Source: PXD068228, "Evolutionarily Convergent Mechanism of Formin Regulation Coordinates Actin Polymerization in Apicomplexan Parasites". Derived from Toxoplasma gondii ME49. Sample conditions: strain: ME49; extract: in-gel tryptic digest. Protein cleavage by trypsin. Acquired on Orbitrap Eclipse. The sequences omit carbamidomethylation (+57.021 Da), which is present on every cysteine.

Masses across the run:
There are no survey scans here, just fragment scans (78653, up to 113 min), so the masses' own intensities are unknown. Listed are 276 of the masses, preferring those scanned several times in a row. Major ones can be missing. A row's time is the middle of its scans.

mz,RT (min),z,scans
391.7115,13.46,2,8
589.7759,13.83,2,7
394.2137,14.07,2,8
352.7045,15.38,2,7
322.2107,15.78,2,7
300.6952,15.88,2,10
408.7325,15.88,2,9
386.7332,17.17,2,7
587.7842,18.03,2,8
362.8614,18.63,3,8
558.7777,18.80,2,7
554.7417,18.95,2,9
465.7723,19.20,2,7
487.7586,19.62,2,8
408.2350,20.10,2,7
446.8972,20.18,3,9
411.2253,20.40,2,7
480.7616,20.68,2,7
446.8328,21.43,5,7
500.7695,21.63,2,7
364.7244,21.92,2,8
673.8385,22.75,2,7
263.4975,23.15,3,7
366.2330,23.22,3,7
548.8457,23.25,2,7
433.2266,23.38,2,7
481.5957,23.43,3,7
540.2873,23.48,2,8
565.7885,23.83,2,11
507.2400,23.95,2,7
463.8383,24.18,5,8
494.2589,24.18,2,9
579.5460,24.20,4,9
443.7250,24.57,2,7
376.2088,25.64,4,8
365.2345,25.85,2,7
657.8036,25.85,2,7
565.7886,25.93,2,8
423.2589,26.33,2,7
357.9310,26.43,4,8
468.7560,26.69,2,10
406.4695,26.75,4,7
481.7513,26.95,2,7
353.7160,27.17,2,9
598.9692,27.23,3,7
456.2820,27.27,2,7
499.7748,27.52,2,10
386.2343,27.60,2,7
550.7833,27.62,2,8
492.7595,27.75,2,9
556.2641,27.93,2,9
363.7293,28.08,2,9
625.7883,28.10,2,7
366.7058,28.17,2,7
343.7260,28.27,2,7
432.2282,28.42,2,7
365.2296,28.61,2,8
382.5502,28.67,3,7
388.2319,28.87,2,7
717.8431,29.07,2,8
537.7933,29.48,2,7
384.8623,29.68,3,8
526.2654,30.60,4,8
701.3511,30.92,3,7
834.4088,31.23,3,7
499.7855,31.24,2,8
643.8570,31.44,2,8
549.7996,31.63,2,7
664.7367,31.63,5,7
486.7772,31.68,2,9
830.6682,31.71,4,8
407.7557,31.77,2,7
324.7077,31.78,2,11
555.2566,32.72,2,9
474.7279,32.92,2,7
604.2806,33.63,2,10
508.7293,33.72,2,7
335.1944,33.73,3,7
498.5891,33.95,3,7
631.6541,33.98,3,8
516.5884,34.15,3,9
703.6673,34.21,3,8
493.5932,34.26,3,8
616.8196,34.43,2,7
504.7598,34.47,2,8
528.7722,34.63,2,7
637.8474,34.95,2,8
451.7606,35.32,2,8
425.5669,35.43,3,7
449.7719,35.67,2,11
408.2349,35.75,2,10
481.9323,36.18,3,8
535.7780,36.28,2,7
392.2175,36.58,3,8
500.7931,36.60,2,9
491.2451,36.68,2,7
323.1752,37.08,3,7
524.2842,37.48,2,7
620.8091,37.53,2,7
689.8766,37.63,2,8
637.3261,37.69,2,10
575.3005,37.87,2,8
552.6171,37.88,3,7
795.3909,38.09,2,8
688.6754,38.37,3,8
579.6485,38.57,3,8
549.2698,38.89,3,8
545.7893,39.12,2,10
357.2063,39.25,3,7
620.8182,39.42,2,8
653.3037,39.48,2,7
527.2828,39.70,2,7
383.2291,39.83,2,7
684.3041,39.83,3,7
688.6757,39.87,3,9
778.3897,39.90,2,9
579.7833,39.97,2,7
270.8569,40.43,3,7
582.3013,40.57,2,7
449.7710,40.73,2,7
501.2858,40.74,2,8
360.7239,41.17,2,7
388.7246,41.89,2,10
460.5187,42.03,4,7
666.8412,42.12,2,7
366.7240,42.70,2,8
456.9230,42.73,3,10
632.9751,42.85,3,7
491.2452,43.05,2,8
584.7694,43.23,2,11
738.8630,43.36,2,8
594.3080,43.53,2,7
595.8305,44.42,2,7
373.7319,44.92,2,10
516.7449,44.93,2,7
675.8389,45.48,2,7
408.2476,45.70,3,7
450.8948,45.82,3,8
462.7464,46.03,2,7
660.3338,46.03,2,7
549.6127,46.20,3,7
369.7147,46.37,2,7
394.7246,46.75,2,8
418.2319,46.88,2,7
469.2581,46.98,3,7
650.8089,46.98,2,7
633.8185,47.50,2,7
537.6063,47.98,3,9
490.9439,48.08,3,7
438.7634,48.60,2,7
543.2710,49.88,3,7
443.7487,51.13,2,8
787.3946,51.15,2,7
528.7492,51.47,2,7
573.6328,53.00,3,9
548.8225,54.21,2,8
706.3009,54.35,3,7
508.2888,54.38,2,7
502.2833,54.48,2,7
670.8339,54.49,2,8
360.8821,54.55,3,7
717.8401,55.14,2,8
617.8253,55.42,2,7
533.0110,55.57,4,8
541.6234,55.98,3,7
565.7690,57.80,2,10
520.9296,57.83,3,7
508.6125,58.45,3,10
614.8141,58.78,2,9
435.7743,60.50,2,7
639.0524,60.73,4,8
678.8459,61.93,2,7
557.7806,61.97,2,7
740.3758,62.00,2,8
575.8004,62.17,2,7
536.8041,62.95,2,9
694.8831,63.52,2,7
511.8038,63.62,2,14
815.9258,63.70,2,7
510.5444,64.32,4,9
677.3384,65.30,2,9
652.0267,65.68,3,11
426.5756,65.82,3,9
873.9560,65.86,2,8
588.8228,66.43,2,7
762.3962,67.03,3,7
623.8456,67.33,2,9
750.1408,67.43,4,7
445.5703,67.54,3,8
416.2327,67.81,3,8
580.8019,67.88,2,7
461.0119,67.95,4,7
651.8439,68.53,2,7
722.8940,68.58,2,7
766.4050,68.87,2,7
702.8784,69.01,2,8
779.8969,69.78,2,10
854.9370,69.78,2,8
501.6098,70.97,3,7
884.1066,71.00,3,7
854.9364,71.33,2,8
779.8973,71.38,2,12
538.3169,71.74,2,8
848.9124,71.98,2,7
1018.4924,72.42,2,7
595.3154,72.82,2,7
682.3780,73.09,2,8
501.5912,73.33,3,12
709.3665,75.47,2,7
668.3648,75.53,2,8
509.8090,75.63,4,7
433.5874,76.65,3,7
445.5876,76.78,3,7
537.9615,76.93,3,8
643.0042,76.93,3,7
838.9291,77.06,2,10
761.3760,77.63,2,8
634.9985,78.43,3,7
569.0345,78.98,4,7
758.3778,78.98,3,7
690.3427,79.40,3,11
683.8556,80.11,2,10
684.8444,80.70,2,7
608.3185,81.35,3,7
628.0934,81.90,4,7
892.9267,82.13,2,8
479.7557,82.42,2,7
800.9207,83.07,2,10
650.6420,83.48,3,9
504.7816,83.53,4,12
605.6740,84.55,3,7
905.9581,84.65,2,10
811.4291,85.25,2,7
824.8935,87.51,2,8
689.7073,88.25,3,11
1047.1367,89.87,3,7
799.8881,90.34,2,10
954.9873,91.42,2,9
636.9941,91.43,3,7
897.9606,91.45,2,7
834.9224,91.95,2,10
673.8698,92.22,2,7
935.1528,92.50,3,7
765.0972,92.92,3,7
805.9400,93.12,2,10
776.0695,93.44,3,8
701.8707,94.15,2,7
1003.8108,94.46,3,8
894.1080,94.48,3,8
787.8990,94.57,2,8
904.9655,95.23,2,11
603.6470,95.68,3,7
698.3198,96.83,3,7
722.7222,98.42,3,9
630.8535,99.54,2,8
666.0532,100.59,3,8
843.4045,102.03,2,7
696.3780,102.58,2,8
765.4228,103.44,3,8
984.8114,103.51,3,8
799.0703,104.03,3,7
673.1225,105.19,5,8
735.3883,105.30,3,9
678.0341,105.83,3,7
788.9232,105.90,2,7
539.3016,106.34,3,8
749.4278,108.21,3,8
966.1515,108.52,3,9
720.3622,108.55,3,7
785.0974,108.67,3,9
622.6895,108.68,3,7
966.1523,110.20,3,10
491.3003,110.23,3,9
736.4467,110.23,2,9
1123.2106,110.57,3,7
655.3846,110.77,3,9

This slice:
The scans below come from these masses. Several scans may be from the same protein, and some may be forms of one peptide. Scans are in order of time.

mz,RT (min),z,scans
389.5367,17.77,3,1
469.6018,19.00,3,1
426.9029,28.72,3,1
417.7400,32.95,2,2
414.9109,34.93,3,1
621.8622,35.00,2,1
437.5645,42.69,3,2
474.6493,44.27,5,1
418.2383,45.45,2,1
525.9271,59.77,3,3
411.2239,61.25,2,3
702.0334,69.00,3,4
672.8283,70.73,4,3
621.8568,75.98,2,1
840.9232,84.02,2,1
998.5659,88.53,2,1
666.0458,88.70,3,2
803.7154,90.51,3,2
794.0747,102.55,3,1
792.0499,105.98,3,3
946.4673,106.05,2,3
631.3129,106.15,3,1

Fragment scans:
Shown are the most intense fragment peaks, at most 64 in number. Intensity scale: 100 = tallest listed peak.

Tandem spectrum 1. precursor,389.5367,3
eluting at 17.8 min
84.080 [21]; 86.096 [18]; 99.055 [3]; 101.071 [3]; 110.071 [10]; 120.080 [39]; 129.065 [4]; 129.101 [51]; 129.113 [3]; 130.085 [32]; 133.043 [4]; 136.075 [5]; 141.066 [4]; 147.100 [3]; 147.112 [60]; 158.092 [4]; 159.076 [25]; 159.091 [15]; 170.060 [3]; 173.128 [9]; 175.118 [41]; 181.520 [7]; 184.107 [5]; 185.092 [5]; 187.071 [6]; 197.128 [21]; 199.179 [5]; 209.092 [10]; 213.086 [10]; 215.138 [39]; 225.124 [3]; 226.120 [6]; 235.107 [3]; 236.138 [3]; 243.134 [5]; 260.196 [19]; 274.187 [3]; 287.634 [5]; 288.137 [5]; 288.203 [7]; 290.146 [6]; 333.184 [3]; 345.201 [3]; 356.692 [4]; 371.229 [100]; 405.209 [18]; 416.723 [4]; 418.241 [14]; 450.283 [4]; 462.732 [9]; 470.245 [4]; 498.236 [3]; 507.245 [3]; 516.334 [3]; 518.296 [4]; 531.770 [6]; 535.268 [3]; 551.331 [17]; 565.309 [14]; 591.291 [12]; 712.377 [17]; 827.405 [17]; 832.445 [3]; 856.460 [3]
ID: NKPDFFKDR
Probability correct: 0.99
Peak identities:
* 175.12 = y1
* 120.08 = immonium F
* 84.08 = immonium K-17
* 712.38 = y5
* 827.41 = y6
* 418.24 = y3
* 565.31 = y4
* 462.73 = y7(2+)
* 226.12 = b2-17
* 290.15 = y2
* 356.69 = y5(2+)
* 158.09 = y1-17
* 129.11 = immonium R

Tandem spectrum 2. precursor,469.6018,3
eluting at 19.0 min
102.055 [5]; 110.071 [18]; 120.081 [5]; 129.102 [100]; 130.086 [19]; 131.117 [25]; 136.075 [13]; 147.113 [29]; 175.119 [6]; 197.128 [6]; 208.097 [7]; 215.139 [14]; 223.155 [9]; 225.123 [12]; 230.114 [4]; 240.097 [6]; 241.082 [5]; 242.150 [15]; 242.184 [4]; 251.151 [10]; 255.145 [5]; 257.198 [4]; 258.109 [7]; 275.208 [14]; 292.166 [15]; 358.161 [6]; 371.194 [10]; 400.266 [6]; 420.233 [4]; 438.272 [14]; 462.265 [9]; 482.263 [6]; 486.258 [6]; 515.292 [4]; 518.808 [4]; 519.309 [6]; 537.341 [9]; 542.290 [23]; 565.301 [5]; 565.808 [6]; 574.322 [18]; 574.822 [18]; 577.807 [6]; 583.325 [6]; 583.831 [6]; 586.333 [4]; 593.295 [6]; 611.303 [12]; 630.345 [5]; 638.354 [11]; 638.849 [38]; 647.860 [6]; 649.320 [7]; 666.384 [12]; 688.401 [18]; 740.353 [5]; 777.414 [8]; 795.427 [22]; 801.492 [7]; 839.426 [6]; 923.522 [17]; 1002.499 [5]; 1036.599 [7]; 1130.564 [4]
ID: LQEIKEEVYKK
Probability correct: 0.99
Peak identities:
* 129.10 = y1-18
* 638.85 = y10-17(2+)
* 147.11 = y1
* 795.43 = y6
* 130.09 = y1-17
* 574.82 = y9-18(2+) M+1
* 574.32 = y9-18(2+)
* 923.52 = y7
* 292.17 = YK internal
* 242.15 = b2
* 275.21 = y2
* 438.27 = y3
* 136.08 = immonium Y
* 666.38 = y5
* 225.12 = b2-17
* 638.35 = y10-18(2+)
* 371.19 = b3
* 462.27 = y7(2+)
* 537.34 = y4
* 777.41 = y6-18
* 1036.60 = y8
* 258.11 = QE internal
* 486.26 = KEEV internal
* 583.83 = y9(2+) M+1
* 240.10 = QE-18 internal
* 583.33 = y9(2+)
* 358.16 = EEV internal
* 102.06 = immonium E
* 230.11 = QE-28 internal
* 257.20 = y2-18
* 518.81 = y8(2+)

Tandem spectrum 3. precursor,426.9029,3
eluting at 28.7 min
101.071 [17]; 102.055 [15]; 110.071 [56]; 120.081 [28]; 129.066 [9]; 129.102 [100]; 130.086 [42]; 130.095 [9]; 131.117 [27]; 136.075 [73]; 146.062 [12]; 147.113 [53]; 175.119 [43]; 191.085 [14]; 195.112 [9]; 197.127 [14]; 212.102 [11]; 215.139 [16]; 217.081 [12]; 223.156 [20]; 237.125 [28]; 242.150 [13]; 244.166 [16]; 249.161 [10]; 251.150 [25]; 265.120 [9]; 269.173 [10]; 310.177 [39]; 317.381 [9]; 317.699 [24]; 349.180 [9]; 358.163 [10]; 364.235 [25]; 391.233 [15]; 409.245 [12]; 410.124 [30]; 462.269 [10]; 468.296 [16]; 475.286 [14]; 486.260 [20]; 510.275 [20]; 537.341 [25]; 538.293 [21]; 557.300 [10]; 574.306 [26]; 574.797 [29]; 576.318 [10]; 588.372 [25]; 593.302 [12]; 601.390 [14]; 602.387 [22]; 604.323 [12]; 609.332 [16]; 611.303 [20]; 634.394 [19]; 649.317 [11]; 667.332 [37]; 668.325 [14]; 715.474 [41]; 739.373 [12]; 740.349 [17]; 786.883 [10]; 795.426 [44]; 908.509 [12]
Against scan 2, the neutral mass is about 128.10 Da lighter. The peaks in common include that scan's b2 and y1. Moved by the same mass: scan 2's y3 to 310.18 (y2 here), y4 to 409.25 (y3 here), y5 to 538.29 (y4 here), y6 to 667.33 (y5 here), y7 to 795.43 (y6 here).
ID: LQEIKEEVYK
Probability correct: 0.99
Peak identities:
* 129.10 = y1-18
* 136.08 = immonium Y
* 147.11 = y1
* 795.43 = y6
* 130.09 = y1-17
* 310.18 = y2
* 667.33 = y5
* 574.80 = y9-17(2+)
* 574.31 = y9-18(2+)
* 538.29 = y4
* 486.26 = KEEV internal
* 510.28 = y8-18(2+)
* 101.07 = immonium Q
* 102.06 = immonium E
* 391.23 = y3-18
* 242.15 = b2
* 908.51 = y7
* 409.25 = y3
* 649.32 = y5-18
* 358.16 = EEV internal

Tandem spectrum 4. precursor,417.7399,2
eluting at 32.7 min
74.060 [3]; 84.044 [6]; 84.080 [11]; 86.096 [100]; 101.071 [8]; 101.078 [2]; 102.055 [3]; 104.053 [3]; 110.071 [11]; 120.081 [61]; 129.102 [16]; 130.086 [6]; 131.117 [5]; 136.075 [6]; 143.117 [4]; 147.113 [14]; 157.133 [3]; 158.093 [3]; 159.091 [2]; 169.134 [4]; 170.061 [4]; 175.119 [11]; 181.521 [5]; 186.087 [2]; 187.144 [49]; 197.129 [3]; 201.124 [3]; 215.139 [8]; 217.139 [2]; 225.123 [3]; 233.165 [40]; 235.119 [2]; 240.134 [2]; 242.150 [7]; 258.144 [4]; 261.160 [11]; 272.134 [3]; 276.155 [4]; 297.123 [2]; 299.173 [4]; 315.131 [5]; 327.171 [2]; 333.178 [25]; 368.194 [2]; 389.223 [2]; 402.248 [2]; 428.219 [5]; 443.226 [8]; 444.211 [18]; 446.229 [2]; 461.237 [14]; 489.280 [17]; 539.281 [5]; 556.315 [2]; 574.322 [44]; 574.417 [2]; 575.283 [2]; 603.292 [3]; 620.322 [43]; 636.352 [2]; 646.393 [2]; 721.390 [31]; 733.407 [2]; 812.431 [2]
ID: LFLQGEK
Probability correct: 0.99
Peak identities:
* 86.10 = immonium L/I
* 120.08 = immonium F
* 574.32 = y5
* 233.17 = a2
* 721.39 = y6
* 333.18 = y3
* 444.21 = y4-17
* 129.10 = y1-18
* 147.11 = y1
* 461.24 = y4
* 84.08 = immonium K-17
* 261.16 = b2
* 101.07 = immonium Q
* 443.23 = y4-18
* 242.15 = LQ internal
* 84.04 = immonium E-18
* 130.09 = y1-17
* 428.22 = LQGE internal
* 315.13 = QGE internal
* 299.17 = LQG internal
* 258.14 = y2-18
* 276.16 = y2
* 102.06 = immonium E
* 158.09 = QG-28 internal
* 297.12 = QGE-18 internal
* 556.32 = y5-18
* 186.09 = QG internal

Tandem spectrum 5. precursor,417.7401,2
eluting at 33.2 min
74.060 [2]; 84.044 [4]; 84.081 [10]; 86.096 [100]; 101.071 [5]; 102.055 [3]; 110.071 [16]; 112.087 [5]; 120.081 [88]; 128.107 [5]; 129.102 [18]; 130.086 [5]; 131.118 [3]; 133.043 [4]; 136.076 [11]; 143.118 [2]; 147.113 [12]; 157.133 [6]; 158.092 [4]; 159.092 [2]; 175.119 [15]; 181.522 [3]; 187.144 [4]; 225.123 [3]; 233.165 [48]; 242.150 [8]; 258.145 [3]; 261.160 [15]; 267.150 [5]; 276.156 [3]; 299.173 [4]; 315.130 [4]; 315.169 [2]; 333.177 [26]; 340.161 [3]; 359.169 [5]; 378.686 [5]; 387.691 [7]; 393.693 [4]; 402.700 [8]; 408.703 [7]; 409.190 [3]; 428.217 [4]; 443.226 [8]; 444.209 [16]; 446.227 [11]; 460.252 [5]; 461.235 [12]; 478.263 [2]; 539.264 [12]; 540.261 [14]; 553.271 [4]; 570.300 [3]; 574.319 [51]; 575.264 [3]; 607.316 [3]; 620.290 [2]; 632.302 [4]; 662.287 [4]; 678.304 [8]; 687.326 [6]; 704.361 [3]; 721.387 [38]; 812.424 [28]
The same precursor as scan 4 and at about the same time. Shared peaks include that scan's b2, y1, y2, y3, y4, y5 and y6.
ID: LFLQGEK
Probability correct: 0.99
Peak identities:
* 86.10 = immonium L/I
* 120.08 = immonium F
* 574.32 = y5
* 233.17 = a2
* 721.39 = y6
* 333.18 = y3
* 129.10 = y1-18
* 444.21 = y4-17
* 261.16 = b2
* 147.11 = y1
* 461.24 = y4
* 84.08 = immonium K-17
* 443.23 = y4-18
* 242.15 = LQ internal
* 130.09 = y1-17
* 101.07 = immonium Q
* 428.22 = LQGE internal
* 84.04 = immonium E-18
* 315.13 = QGE internal
* 299.17 = LQG internal
* 102.06 = immonium E
* 258.15 = y2-18
* 276.16 = y2
* 704.36 = y6-17
* 315.17 = y3-18

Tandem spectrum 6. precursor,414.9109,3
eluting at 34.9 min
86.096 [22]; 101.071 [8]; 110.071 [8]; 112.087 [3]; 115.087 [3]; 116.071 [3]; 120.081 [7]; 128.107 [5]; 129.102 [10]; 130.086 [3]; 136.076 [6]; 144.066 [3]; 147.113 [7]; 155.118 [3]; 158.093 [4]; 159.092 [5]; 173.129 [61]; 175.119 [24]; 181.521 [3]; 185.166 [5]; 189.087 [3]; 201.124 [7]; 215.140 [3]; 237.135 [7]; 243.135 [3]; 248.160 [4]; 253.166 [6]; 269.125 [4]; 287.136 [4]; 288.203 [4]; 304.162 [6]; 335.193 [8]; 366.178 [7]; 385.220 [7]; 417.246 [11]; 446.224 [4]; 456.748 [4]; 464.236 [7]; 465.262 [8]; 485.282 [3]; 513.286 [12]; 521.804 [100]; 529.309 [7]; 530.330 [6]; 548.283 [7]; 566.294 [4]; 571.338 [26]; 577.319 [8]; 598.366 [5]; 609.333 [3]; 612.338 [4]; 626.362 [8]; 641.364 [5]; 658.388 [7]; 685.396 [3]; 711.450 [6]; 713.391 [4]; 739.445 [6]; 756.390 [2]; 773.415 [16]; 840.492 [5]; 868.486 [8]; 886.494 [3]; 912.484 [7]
ID: TVIRDQLIER
Probability correct: 0.99
Peak identities:
* 521.80 = y8(2+)
* 173.13 = a2
* 571.34 = y9(2+)
* 175.12 = y1
* 86.10 = immonium L/I
* 773.42 = y6
* 513.29 = y8-17(2+)
* 417.25 = y3
* 465.26 = y7(2+)
* 101.07 = immonium Q
* 912.48 = y7-17
* 658.39 = y5
* 385.22 = IRD internal
* 201.12 = b2
* 304.16 = y2
* 530.33 = y4
* 641.36 = y5-17
* 713.39 = b6
* 158.09 = y1-17
* 456.75 = y7-17(2+)
* 287.14 = y2-17
* 215.14 = IE-28 internal
* 243.14 = IE internal
* 112.09 = immonium R-17
* 685.40 = a6
* 756.39 = y6-17

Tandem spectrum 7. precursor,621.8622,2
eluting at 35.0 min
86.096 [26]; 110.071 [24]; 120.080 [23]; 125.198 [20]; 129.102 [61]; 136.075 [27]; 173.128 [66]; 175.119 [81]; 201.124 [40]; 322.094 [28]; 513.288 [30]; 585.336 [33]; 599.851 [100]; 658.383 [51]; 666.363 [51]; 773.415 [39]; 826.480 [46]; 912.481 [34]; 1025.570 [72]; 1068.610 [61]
The same neutral mass as scan 6, in a different charge state and at about the same time. Shared peaks include that scan's b2, y1, y5 and y6.
ID: TVIRDQLIER
Probability correct: 0.99
Peak identities:
* 175.12 = y1
* 1025.57 = y8-17
* 173.13 = a2
* 1068.61 = b9
* 658.38 = y5
* 826.48 = b7
* 201.12 = b2
* 773.42 = y6
* 912.48 = y7-17
* 585.34 = b5
* 513.29 = y8-17(2+)
* 86.10 = immonium L/I

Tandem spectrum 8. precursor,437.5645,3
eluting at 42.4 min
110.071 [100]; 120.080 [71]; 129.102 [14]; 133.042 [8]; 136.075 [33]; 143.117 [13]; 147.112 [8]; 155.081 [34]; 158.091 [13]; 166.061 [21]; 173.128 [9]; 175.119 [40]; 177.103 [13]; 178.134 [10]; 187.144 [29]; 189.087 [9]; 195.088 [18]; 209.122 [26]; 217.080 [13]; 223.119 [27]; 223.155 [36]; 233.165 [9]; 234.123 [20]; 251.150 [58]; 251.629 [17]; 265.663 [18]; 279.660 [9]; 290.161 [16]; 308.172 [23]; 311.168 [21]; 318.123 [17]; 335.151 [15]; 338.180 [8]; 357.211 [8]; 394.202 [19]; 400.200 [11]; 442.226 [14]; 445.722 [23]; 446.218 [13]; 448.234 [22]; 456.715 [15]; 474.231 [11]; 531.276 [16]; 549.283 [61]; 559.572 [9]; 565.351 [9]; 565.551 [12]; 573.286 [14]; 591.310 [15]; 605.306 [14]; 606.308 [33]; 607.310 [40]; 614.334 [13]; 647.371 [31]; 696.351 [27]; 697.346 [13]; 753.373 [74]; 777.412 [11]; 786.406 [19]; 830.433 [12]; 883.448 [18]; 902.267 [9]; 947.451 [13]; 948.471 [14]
ID: LHLGHGFTLCR
Probability correct: 0.99
Peak identities:
* 110.07 = immonium H
* 753.37 = y6
* 120.08 = immonium F
* 549.28 = y4
* 251.15 = b2
* 175.12 = y1
* 223.16 = a2
* 696.35 = y5
* 445.72 = y7(2+)
* 308.17 = b6(2+)
* 448.23 = y3
* 195.09 = GH internal
* 318.12 = y2-17
* 531.28 = y4-18
* 335.15 = y2
* 158.09 = y1-17
* 947.45 = y8
* 474.23 = y8(2+)
* 279.66 = b5(2+)
* 133.04 = immonium C(cam)

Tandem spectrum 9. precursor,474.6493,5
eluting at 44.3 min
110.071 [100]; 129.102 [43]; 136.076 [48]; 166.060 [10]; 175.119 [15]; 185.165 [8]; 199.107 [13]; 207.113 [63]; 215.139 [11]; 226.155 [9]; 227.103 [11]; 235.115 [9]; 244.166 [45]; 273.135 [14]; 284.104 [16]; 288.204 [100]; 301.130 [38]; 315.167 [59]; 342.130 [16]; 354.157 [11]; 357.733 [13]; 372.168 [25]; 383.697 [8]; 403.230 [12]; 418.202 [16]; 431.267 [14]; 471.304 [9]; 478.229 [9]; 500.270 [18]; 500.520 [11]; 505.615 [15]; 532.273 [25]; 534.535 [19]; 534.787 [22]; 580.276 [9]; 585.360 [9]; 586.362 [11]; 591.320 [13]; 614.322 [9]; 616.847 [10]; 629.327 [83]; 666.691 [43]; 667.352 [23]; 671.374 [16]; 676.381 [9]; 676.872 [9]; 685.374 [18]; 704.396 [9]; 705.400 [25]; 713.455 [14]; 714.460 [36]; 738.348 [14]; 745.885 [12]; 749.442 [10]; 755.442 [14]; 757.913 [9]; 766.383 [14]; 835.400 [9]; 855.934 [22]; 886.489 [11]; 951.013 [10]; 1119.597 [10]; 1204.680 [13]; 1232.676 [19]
ID: AYHPEEKPRPVWIHPEDLR
Probability correct: 0.99
Peak identities:
* 288.20 = y2
* 110.07 = immonium H
* 629.33 = y5
* 207.11 = a2
* 315.17 = y5(2+)
* 136.08 = immonium Y
* 666.69 = y16(3+)
* 301.13 = YH internal
* 532.27 = y4
* 372.17 = b3
* 342.13 = PED internal
* 175.12 = y1
* 505.62 = y12(3+)
* 766.38 = y6
* 273.14 = YH-28 internal
* 199.11 = PE-28 internal
* 591.32 = y14(3+)
* 403.23 = y3
* 745.89 = b12(2+)
* 227.10 = PE internal
* 886.49 = y14(2+)
* 354.16 = b3-18
* 749.44 = PRPVWI internal
* 951.01 = y15(2+)
* 235.12 = b4(2+)
* 226.16 = KP internal
* 757.91 = y12(2+)
* 383.70 = y6(2+)
Looks chimeric with: SFKDILPK, 2+, precursor 474.28. Ions: y2 244.17, b4 478.23, y5 585.36, b6 704.40, y6 713.46

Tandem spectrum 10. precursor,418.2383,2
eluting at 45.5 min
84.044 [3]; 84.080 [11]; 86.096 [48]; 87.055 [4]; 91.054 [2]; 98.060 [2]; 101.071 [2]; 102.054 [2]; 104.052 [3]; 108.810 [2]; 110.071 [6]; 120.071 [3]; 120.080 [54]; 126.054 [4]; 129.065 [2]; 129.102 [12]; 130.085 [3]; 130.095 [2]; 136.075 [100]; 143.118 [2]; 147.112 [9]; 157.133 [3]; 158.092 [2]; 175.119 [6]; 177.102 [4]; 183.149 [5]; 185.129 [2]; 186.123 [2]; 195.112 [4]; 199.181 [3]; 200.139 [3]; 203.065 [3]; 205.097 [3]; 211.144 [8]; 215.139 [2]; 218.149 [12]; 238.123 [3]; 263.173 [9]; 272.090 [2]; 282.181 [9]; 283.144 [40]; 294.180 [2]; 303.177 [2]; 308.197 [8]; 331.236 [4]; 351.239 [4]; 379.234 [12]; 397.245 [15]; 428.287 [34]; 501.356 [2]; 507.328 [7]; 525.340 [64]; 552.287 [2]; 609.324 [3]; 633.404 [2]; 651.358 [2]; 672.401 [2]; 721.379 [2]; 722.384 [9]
ID: YFPPLAK
Probability correct: 0.99
Peak identities:
* 136.08 = immonium Y
* 525.34 = y5
* 120.08 = immonium F
* 86.10 = immonium L/I
* 283.14 = a2
* 428.29 = y4
* 218.15 = y2
* 129.10 = y1-18
* 379.23 = PPLA internal
* 84.08 = immonium K-17
* 147.11 = y1
* 263.17 = y5(2+)
* 282.18 = PLA internal
* 211.14 = PL internal
* 308.20 = PPL internal
* 183.15 = PL-28 internal
* 195.11 = PP internal
* 331.24 = y3
* 130.09 = y1-17
* 200.14 = y2-18
* 157.13 = LA-28 internal
* 672.40 = y6
* 185.13 = LA internal

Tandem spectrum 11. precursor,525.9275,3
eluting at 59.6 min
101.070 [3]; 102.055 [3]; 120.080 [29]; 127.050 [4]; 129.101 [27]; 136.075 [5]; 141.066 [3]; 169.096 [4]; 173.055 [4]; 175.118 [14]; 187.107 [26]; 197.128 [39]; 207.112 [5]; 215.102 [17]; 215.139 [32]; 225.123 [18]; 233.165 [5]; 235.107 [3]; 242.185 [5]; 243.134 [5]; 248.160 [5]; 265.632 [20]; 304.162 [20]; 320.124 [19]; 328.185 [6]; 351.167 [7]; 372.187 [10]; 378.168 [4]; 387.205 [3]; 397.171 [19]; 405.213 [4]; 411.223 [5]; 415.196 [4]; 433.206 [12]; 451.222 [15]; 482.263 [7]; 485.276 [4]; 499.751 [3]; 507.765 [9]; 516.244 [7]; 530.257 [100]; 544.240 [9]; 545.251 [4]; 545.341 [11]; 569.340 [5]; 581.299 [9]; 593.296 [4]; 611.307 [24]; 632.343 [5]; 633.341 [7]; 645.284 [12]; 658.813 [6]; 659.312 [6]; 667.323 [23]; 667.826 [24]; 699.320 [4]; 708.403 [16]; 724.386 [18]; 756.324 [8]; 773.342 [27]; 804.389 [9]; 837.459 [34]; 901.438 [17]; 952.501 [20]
ID: ELGDFLKQDPEER
Probability correct: 0.99
Peak identities:
* 530.26 = y4
* 215.14 = a2
* 120.08 = immonium F
* 773.34 = y6
* 667.83 = y11(2+) M+1
* 667.32 = y11(2+)
* 304.16 = y2
* 265.63 = y4(2+)
* 397.17 = b4-18
* 320.12 = GDF internal
* 225.12 = b2-18
* 901.44 = y7
* 451.22 = y7(2+)
* 175.12 = y1
* 433.21 = y3
* 645.28 = y5
* 372.19 = KQD internal
* 581.30 = y9(2+)
* 507.77 = y8(2+)
* 544.24 = b5-18
* 659.31 = y11-17(2+) M+1
* 658.81 = y11-17(2+)
* 242.19 = LK internal
* 243.13 = b2
* 173.06 = GD internal
* 378.17 = y6-18(2+)
* 415.20 = y3-18
* 101.07 = immonium Q
* 102.06 = a1
Looks chimeric with: VDLIEAYTK, 2+, precursor 526.29. Ions: b2 215.10, y2 248.16, b3 328.19, y3 411.22, y4 482.26, y5 611.31, y6 724.39, y8 952.50

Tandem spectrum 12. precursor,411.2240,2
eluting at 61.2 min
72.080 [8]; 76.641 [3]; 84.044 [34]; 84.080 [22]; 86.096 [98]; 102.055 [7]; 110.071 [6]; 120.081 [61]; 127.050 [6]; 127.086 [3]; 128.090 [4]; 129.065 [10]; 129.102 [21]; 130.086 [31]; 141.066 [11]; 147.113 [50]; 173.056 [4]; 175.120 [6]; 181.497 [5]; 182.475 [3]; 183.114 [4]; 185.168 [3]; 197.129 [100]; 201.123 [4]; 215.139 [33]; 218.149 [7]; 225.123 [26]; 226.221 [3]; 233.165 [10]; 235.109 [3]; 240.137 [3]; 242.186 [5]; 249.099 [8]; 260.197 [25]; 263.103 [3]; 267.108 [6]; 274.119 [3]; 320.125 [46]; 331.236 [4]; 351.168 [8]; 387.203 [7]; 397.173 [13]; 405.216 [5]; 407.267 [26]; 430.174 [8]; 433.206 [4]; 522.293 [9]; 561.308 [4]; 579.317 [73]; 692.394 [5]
ID: ELGDFLK
Probability correct: 0.99
Peak identities:
* 86.10 = immonium L/I
* 579.32 = y5
* 120.08 = immonium F
* 147.11 = y1
* 320.13 = GDF internal
* 84.04 = immonium E-18
* 215.14 = a2
* 130.09 = y1-17
* 407.27 = y3
* 225.12 = b2-18
* 260.20 = y2
* 84.08 = immonium K-17
* 129.10 = y1-18
* 397.17 = b4-18
* 522.29 = y4
* 102.06 = a1
* 692.39 = y6
* 242.19 = y2-18
* 433.21 = LGDF internal
* 173.06 = GD internal
* 561.31 = y5-18
* 235.11 = DF-28 internal
* 263.10 = DF internal

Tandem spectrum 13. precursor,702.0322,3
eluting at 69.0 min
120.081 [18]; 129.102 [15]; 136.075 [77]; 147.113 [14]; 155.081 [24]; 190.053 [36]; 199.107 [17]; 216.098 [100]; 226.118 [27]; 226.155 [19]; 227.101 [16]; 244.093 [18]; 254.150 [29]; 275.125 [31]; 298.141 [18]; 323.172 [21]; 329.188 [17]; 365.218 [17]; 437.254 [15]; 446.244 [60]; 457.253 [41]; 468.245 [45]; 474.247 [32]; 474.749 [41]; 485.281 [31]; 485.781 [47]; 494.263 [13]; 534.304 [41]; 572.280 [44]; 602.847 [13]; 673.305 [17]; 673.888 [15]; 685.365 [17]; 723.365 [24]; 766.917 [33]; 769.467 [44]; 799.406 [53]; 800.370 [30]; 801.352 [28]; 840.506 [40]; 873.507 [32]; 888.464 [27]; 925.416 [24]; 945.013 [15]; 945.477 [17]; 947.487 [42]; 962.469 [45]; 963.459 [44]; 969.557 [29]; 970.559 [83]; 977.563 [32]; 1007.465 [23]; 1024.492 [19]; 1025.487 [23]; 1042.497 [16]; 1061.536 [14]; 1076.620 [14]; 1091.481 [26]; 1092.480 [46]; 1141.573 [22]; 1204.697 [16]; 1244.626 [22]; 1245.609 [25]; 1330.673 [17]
ID: TNLNEGEAAGAVHAPLLPMAK
Probability correct: 0.99
Peak identities:
* 216.10 = b2
* 446.24 = y4
* 769.47 = y7
* 840.51 = y8
* 766.92 = y16(2+)
* 977.56 = y9
* 888.46 = y18(2+)
* 329.19 = b3
* 1204.70 = y12
* 129.10 = y1-18
* 945.01 = y19(2+)
* 673.89 = y14(2+)
* 147.11 = y1
* 1076.62 = y10
* 602.85 = y12(2+)
Looks chimeric with: HHFYSQYQPGVVDPEAPQEVEAFK, 4+, precursor 701.34. Ions: b2 275.13, y3 365.22, y4 494.26, y8 947.49, y11 1244.63

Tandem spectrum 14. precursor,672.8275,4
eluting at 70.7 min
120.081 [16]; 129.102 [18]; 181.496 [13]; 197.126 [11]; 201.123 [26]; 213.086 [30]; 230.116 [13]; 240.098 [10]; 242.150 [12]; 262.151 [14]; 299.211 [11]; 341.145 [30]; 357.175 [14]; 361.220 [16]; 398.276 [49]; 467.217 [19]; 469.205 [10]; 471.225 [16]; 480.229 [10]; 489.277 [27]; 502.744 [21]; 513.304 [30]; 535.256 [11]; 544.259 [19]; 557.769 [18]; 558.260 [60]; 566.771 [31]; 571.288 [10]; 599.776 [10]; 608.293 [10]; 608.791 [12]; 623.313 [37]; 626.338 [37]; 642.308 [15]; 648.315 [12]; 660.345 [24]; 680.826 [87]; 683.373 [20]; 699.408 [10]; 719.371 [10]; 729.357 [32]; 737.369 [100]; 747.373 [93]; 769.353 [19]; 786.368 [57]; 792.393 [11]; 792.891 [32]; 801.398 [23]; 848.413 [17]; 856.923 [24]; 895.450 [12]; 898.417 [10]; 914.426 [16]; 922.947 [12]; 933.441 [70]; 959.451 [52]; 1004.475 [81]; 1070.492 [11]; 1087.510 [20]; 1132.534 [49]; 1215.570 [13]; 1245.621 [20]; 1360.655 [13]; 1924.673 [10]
ID: KGLVDM(+15.99)SPDQQLDIQAFCHQVSR
Probability correct: 0.99
Peak identities:
* 737.37 = y12(2+)
* 747.37 = b7
* 680.83 = y11(2+)
* 1004.48 = y8
* 933.44 = y7
* 558.26 = y9-17(2+)
* 786.37 = y6
* 959.45 = b9
* 398.28 = b4
* 1132.53 = y9
* 623.31 = y10(2+)
* 626.34 = y5
* 729.36 = b7-18
* 792.89 = y13-17(2+)
* 566.77 = y9(2+)
* 341.15 = PDQ internal
* 213.09 = PD internal
* 513.30 = b5
* 489.28 = y4
* 660.35 = b6
* 856.92 = y14-17(2+)
* 801.40 = y13(2+)
* 502.74 = y8(2+)
* 1087.51 = b10
* 1245.62 = y10
* 683.37 = b7-64
* 467.22 = y7(2+)
* 544.26 = b10(2+)
* 557.77 = y9-18(2+)
* 914.43 = y15-17(2+)
* 120.08 = immonium F
* 361.22 = y3
* 471.23 = b9-18(2+)
* 357.18 = QLD internal
* 262.15 = y2
* 1360.66 = y11
* 1215.57 = b11
* 608.79 = b11(2+) M+1
* 895.45 = b9-64
* 922.95 = y15(2+)
* 242.15 = QL internal
* 1070.49 = b10-17
* 792.39 = y13-18(2+)
* 299.21 = b3
* 535.26 = b10-18(2+)
* 469.21 = PDQQ internal
* 480.23 = b9(2+)
* 599.78 = b11-17(2+)
* 608.29 = b11(2+)

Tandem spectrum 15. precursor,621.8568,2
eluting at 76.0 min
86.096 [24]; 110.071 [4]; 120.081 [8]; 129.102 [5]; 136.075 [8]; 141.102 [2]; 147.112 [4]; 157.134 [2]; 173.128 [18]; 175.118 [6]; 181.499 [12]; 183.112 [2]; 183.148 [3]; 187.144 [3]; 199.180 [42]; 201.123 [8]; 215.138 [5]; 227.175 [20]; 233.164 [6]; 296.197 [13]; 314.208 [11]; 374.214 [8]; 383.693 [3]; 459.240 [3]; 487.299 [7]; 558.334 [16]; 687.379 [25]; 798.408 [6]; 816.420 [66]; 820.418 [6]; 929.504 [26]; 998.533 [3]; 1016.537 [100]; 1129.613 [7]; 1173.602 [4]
ID: LLSIEEAIQAR
Probability correct: 0.99
Peak identities:
* 1016.54 = y9
* 816.42 = y7
* 199.18 = a2
* 929.50 = y8
* 687.38 = y6
* 86.10 = immonium L/I
* 227.18 = b2
* 173.13 = LS-28 internal
* 558.33 = y5
* 296.20 = b3-18
* 314.21 = b3
* 374.21 = y3
* 201.12 = LS internal
* 487.30 = y4
* 1129.61 = y10
* 175.12 = y1
* 798.41 = y7-18
* 998.53 = y9-18
* 183.11 = LS-18 internal

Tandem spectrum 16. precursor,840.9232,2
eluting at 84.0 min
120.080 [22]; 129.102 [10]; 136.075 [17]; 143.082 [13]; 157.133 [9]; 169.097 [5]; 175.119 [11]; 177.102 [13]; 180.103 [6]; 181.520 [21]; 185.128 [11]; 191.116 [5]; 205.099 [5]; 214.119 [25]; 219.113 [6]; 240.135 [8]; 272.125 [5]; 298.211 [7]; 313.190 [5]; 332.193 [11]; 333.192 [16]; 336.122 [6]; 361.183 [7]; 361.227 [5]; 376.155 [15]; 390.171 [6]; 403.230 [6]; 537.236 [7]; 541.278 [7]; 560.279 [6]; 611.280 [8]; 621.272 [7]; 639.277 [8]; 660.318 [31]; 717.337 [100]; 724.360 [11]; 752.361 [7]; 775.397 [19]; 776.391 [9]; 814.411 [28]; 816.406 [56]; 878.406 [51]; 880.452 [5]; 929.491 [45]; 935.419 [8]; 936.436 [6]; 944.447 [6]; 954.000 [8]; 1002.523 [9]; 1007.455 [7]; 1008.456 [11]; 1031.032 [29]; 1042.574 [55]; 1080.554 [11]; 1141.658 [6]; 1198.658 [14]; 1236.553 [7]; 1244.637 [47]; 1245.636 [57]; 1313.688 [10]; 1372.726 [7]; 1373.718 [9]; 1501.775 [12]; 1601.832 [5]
ID: GFYDGVLLVGPCAGQK
Probability correct: 0.99
Peak identities:
* 717.34 = y7
* 816.41 = y8
* 1042.57 = y10
* 929.49 = y9
* 660.32 = y6
* 120.08 = immonium F
* 136.08 = immonium Y
* 1198.66 = y12
* 177.10 = a2
* 332.19 = y3
* 1313.69 = y13
* 129.10 = y1-18
* 611.28 = a6
* 639.28 = b6
* 752.36 = b7
* 621.27 = b6-18
* 1141.66 = y11
* 336.12 = YDG internal
* 403.23 = y4
* 205.10 = b2
* 272.13 = DGV internal
Looks chimeric with: AAAFVGPFGTVEKPVLCPSVTTDR, 3+, precursor 840.44. Ions: b2 143.08, y1 175.12, b3 214.12, y7 775.40, y11 1244.64, b14 1372.73, y13 1501.78

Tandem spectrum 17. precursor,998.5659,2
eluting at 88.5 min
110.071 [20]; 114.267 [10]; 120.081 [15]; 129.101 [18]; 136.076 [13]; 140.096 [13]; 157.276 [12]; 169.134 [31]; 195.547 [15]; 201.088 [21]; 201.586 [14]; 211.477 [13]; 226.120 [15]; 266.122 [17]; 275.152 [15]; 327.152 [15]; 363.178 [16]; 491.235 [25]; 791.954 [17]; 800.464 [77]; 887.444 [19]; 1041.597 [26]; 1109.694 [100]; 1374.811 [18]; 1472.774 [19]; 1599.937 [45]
ID: EAPVPQHQPLVQLLEAVK
Probability correct: 0.60
Peak identities:
* 1109.69 = y10
* 800.46 = y14(2+)
* 1599.94 = y14
* 491.24 = PQHQ internal
* 201.09 = b2
* 110.07 = immonium H
* 887.44 = b8
* 1374.81 = y12
* 129.10 = y1-18
* 791.95 = y14-17(2+)
* 363.18 = PQH internal
* 226.12 = PQ internal

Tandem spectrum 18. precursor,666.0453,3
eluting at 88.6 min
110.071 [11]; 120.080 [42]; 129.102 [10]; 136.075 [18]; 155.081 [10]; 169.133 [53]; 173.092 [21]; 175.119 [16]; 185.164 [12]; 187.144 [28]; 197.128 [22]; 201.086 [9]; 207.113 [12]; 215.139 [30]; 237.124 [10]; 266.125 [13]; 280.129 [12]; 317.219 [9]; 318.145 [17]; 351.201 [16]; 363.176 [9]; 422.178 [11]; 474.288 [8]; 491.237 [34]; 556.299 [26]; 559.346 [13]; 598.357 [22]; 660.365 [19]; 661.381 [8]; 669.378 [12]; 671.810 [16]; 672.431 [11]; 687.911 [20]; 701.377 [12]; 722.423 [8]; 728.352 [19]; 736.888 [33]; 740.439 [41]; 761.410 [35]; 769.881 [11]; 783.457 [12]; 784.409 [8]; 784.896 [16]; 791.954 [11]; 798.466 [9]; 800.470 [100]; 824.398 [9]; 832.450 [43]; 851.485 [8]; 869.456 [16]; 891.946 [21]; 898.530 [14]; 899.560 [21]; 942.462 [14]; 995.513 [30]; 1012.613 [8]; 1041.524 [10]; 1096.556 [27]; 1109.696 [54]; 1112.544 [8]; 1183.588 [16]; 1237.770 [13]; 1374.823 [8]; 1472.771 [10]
ID: EAPVPQHQPLVQLLEAVK
Probability correct: 0.99
Peak identities:
* 800.47 = y14(2+)
* 1109.70 = y10
* 491.24 = PQHQ internal
* 899.56 = y8
* 173.09 = a2
* 687.91 = y12(2+)
* 898.53 = y16(2+)
* 559.35 = y5
* 701.38 = PQHQPL internal
* 280.13 = b3-18
* 783.46 = y7-17
* 110.07 = immonium H
* 672.43 = y6
* 791.95 = y14-17(2+)
* 129.10 = y1-18
* 363.18 = PQH internal
* 317.22 = y3
* 201.09 = b2
* 1374.82 = y12

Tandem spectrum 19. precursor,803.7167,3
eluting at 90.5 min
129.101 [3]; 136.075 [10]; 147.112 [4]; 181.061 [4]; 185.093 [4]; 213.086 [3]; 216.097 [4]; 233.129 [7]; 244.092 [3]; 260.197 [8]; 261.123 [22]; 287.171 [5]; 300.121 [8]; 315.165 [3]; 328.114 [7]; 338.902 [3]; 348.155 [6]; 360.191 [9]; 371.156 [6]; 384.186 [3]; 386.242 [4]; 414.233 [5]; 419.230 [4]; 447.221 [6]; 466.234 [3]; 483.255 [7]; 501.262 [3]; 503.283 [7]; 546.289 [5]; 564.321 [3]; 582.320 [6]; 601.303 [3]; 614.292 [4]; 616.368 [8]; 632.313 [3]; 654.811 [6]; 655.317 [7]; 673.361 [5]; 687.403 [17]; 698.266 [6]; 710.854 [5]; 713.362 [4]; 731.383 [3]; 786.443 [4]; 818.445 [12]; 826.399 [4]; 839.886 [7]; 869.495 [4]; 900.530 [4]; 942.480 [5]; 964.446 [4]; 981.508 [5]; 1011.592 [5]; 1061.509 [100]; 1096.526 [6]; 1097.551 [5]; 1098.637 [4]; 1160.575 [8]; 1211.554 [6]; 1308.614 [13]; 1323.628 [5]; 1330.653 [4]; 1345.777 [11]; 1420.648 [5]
ID: GTGVVMSVPSDAPDDYMALQDIK
Probability correct: 0.98
Peak identities:
* 687.40 = y6
* 1308.61 = y11
* 818.45 = y7
* 136.08 = immonium Y
* 260.20 = y2
* 616.37 = y5
* 300.12 = PSD internal
* 328.11 = PDD internal
* 839.89 = y15(2+)
* 655.32 = y11(2+) M+1
* 503.28 = y4
* 1096.53 = y9
* 654.81 = y11(2+)
* 371.16 = PSDA internal
* 1211.55 = y10
* 287.17 = a4
* 981.51 = y8
* 414.23 = b5
* 147.11 = y1
* 216.10 = b3
* 713.36 = b8-18
* 614.29 = b7-18
* 386.24 = a5
* 129.10 = y1-18
* 632.31 = b7
* 315.17 = b4
* 731.38 = b8

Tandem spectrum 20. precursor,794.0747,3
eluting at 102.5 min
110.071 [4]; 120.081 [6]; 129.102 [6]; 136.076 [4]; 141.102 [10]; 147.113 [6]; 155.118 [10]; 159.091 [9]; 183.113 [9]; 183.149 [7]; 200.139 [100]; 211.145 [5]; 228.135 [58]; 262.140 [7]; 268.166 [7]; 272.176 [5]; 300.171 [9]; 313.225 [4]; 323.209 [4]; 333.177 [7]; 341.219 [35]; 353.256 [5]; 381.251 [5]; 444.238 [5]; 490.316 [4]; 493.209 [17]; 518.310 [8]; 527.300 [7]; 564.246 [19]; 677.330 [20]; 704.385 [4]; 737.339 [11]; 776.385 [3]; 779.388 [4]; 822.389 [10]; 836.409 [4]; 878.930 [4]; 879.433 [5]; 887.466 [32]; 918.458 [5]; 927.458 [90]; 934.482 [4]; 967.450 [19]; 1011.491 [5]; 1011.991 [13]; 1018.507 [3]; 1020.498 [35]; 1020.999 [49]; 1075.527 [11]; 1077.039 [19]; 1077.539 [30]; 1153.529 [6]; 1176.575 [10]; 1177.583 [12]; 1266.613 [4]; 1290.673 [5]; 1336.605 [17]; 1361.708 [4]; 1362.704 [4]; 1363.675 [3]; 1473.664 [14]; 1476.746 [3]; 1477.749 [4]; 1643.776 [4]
ID: NILWPLGLHCTGMPILACADK
Probability correct: 0.99
Peak identities:
* 200.14 = a2
* 927.46 = y17(2+)
* 228.14 = b2
* 1021.00 = y18(2+) M+1
* 1020.50 = y18(2+)
* 341.22 = b3
* 887.47 = y8
* 1077.54 = y19(2+) M+1
* 677.33 = y6
* 564.25 = y5
* 1077.04 = y19(2+)
* 1336.61 = y12
* 493.21 = y4
* 1473.66 = y13
* 1011.99 = y18-17(2+)
* 1177.58 = y11 M+1
* 1075.53 = y10
* 737.34 = y13(2+)
* 1176.58 = y11
* 822.39 = y15(2+)
* 159.09 = immonium W
* 300.17 = LW internal
* 518.31 = PLGLH internal
* 333.18 = y3
* 527.30 = b4
* 268.17 = PLG internal
* 262.14 = y2
* 183.15 = PL-28 internal
* 129.10 = y1-18
* 147.11 = y1
* 879.43 = y16(2+) M+1
* 272.18 = LW-28 internal
* 918.46 = y17-18(2+)
* 211.15 = PL internal
* 381.25 = PLGL internal
* 444.24 = y8(2+)
* 1011.49 = y18-18(2+)
* 1362.70 = b12
* 878.93 = y16(2+)
* 1643.78 = y15
* 110.07 = immonium H
* 323.21 = b3-18
* 313.23 = a3
* 1018.51 = y9

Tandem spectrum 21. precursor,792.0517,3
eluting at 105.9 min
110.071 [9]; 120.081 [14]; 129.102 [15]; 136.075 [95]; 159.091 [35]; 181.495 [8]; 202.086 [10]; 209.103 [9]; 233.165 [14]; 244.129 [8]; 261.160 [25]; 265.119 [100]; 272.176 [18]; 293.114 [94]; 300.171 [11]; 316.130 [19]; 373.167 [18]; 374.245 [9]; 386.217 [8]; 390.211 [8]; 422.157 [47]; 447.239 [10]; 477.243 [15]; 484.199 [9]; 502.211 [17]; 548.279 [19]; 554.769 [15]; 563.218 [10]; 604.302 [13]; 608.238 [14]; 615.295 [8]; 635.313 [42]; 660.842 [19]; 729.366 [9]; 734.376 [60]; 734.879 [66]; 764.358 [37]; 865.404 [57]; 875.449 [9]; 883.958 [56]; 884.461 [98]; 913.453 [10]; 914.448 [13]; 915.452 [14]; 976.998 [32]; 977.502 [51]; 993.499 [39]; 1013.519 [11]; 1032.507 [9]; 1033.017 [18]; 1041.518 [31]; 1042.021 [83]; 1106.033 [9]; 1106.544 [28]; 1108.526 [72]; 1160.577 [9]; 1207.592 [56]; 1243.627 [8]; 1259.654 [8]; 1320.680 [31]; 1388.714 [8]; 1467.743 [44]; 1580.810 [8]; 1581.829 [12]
ID: YEEWWIFLVDKTESASTGGR
Probability correct: 0.99
Peak identities:
* 265.12 = a2
* 884.46 = y16(2+) M+1
* 136.08 = immonium Y
* 293.11 = b2
* 1108.53 = y11
* 734.88 = y14(2+) M+1
* 734.38 = y14(2+)
* 865.40 = y9
* 883.96 = y16(2+)
* 1207.59 = y12
* 977.50 = y17(2+) M+1
* 422.16 = b3
* 1467.74 = y14
* 635.31 = y7
* 993.50 = y10
* 764.36 = y8
* 159.09 = immonium W
* 977.00 = y17(2+)
* 1320.68 = y13
* 1041.52 = y18(2+)
* 261.16 = IF internal
* 548.28 = y6
* 316.13 = EW internal
* 660.84 = y13(2+)
* 1033.02 = y18-17(2+)
* 373.17 = WW internal
* 272.18 = WI-28 internal
* 502.21 = EWW internal
* 554.77 = y11(2+)
* 477.24 = y5
* 120.08 = immonium F
* 233.17 = IF-28 internal
* 608.24 = b4
* 604.30 = y12(2+)
* 300.17 = WI internal
* 447.24 = WIF internal
* 1106.03 = y19(2+)
* 1032.51 = y18-18(2+)
* 374.25 = IFL internal
* 484.20 = EWW-18 internal
* 875.45 = y16-17(2+)
* 615.30 = EWWI internal
* 390.21 = y4
* 244.13 = DK internal

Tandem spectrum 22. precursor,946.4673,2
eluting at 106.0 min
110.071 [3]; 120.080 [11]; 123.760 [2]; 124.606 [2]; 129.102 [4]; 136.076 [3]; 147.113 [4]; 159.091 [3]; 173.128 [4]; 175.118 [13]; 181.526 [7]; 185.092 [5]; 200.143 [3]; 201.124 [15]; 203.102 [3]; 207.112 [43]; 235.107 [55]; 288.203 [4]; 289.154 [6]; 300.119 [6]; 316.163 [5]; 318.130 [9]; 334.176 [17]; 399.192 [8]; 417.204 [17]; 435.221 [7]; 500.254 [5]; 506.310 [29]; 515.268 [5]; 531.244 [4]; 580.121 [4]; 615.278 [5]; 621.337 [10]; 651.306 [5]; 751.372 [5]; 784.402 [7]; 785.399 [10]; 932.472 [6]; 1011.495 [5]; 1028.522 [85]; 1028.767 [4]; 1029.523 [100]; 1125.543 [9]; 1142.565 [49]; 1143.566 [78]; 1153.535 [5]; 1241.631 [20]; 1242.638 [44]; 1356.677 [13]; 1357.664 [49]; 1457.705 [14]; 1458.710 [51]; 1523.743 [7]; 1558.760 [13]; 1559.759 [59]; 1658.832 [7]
ID: SFVTTDVNPFYDAFIR
Probability correct: 0.99
Peak identities:
* 1029.52 = y8 M+1
* 1028.52 = y8
* 235.11 = b2
* 1142.57 = y9
* 207.11 = a2
* 506.31 = y4
* 1241.63 = y10
* 334.18 = b3
* 201.12 = VT internal
* 1457.71 = y12
* 175.12 = y1
* 1558.76 = y13
* 1356.68 = y11
* 120.08 = immonium F
* 621.34 = y5
* 1125.54 = y9-17
* 318.13 = TTD internal
* 435.22 = b4
* 784.40 = y6
* 300.12 = TTD-18 internal
* 651.31 = b6
* 185.09 = TT-18 internal
* 316.16 = b3-18
* 1011.50 = y8-17
* 288.20 = y2
* 173.13 = VT-28 internal
* 203.10 = TT internal
* 136.08 = immonium Y

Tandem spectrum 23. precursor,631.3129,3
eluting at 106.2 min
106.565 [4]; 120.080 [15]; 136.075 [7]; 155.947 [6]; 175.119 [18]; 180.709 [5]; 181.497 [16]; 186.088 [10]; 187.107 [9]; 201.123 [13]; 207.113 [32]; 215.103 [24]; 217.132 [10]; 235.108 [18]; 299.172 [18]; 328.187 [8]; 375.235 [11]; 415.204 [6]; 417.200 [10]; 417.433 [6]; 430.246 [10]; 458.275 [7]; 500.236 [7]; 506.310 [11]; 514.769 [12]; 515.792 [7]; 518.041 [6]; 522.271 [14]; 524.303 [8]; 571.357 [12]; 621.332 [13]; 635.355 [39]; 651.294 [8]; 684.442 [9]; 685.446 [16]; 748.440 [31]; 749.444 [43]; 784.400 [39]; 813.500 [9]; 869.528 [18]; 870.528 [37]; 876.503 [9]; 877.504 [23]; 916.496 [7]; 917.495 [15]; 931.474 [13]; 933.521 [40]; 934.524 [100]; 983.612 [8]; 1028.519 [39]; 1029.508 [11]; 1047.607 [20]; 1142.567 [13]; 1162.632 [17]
Same neutral mass as scan 22, in a different charge state and at about the same time. Shared peaks include that scan's b2, b6, y1, y4, y5, y6, y8 and y9.
ID: SFVTTDVNPFYDAFIR
Probability correct: 0.99
Peak identities:
* 784.40 = y6
* 1028.52 = y8
* 207.11 = a2
* 235.11 = b2
* 175.12 = y1
* 120.08 = immonium F
* 621.33 = y5
* 1142.57 = y9
* 931.47 = y7
* 514.77 = y8(2+)
* 506.31 = y4
* 417.20 = VTTD internal
* 651.29 = b6
* 136.08 = immonium Y
Looks chimeric with: VDIGQILM(+15.99)SIR, 2+, precursor 630.85. Ions: b2 215.10, b3 328.19, y3 375.24, y4 522.27, y5 635.36, y6 748.44, y7 876.50, y8 933.52

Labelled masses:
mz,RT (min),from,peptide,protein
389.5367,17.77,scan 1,NKPDFFKDR,leucine--tRNA ligase (S8GI40)
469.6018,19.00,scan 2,LQEIKEEVYKK,leucine--tRNA ligase (S8GI40)
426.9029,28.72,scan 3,LQEIKEEVYK,leucine--tRNA ligase (S8GI40)
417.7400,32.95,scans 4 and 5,LFLQGEK,leucine--tRNA ligase (S8GI40)
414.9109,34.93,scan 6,TVIRDQLIER,leucine--tRNA ligase (S8GI40)
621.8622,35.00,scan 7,TVIRDQLIER,leucine--tRNA ligase (S8GI40)
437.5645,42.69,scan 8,LHLGHGFTLCR,leucine--tRNA ligase (S8GI40)
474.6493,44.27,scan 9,AYHPEEKPRPVWIHPEDLR,DnaJ family Sec63 protein (S8F1F1)
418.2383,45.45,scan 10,YFPPLAK,leucine--tRNA ligase (S8GI40)
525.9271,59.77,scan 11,ELGDFLKQDPEER,DnaJ family Sec63 protein (S8F1F1)
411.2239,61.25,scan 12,ELGDFLK,DnaJ family Sec63 protein (S8F1F1)
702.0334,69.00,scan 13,TNLNEGEAAGAVHAPLLPMAK,DnaJ family Sec63 protein (S8F1F1)
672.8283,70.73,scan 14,KGLVDM(+15.99)SPDQQLDIQAFCHQVSR,DnaJ family Sec63 protein (S8F1F1)
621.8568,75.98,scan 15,LLSIEEAIQAR,leucine--tRNA ligase (S8GI40)
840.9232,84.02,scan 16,GFYDGVLLVGPCAGQK,leucine--tRNA ligase (S8GI40)
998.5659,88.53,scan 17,EAPVPQHQPLVQLLEAVK (uncertain),"leucine--tRNA ligase (S8GI40), if the peptide is right"
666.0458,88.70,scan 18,EAPVPQHQPLVQLLEAVK,leucine--tRNA ligase (S8GI40)
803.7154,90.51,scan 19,GTGVVMSVPSDAPDDYMALQDIK,leucine--tRNA ligase (S8GI40)
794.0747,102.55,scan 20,NILWPLGLHCTGMPILACADK,leucine--tRNA ligase (S8GI40)
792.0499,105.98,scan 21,YEEWWIFLVDKTESASTGGR,DnaJ family Sec63 protein (S8F1F1)
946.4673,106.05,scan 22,SFVTTDVNPFYDAFIR,leucine--tRNA ligase (S8GI40)
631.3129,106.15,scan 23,SFVTTDVNPFYDAFIR,leucine--tRNA ligase (S8GI40)

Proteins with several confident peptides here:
- Scans 1, 2, 3, 4, 5, 6, 7, 8, 10, 15, 16, 18, 19, 20, 22 and 23: 13 peptides of leucine--tRNA ligase (TGME49_292080, S8GI40). These scans cover residues 114-124, 160-170, 184-204, 288-294, 309-324, 374-380, 383-400, 551-582, 627-653 and 659-668 of its 1259 residues. Scan 17 may belong here too.
- Scans 9, 11, 12, 13, 14 and 21: 6 peptides of DnaJ family Sec63 protein (TGME49_260630, S8F1F1). These scans cover residues 414-449, 479-519 and 571-589 of its 675 residues.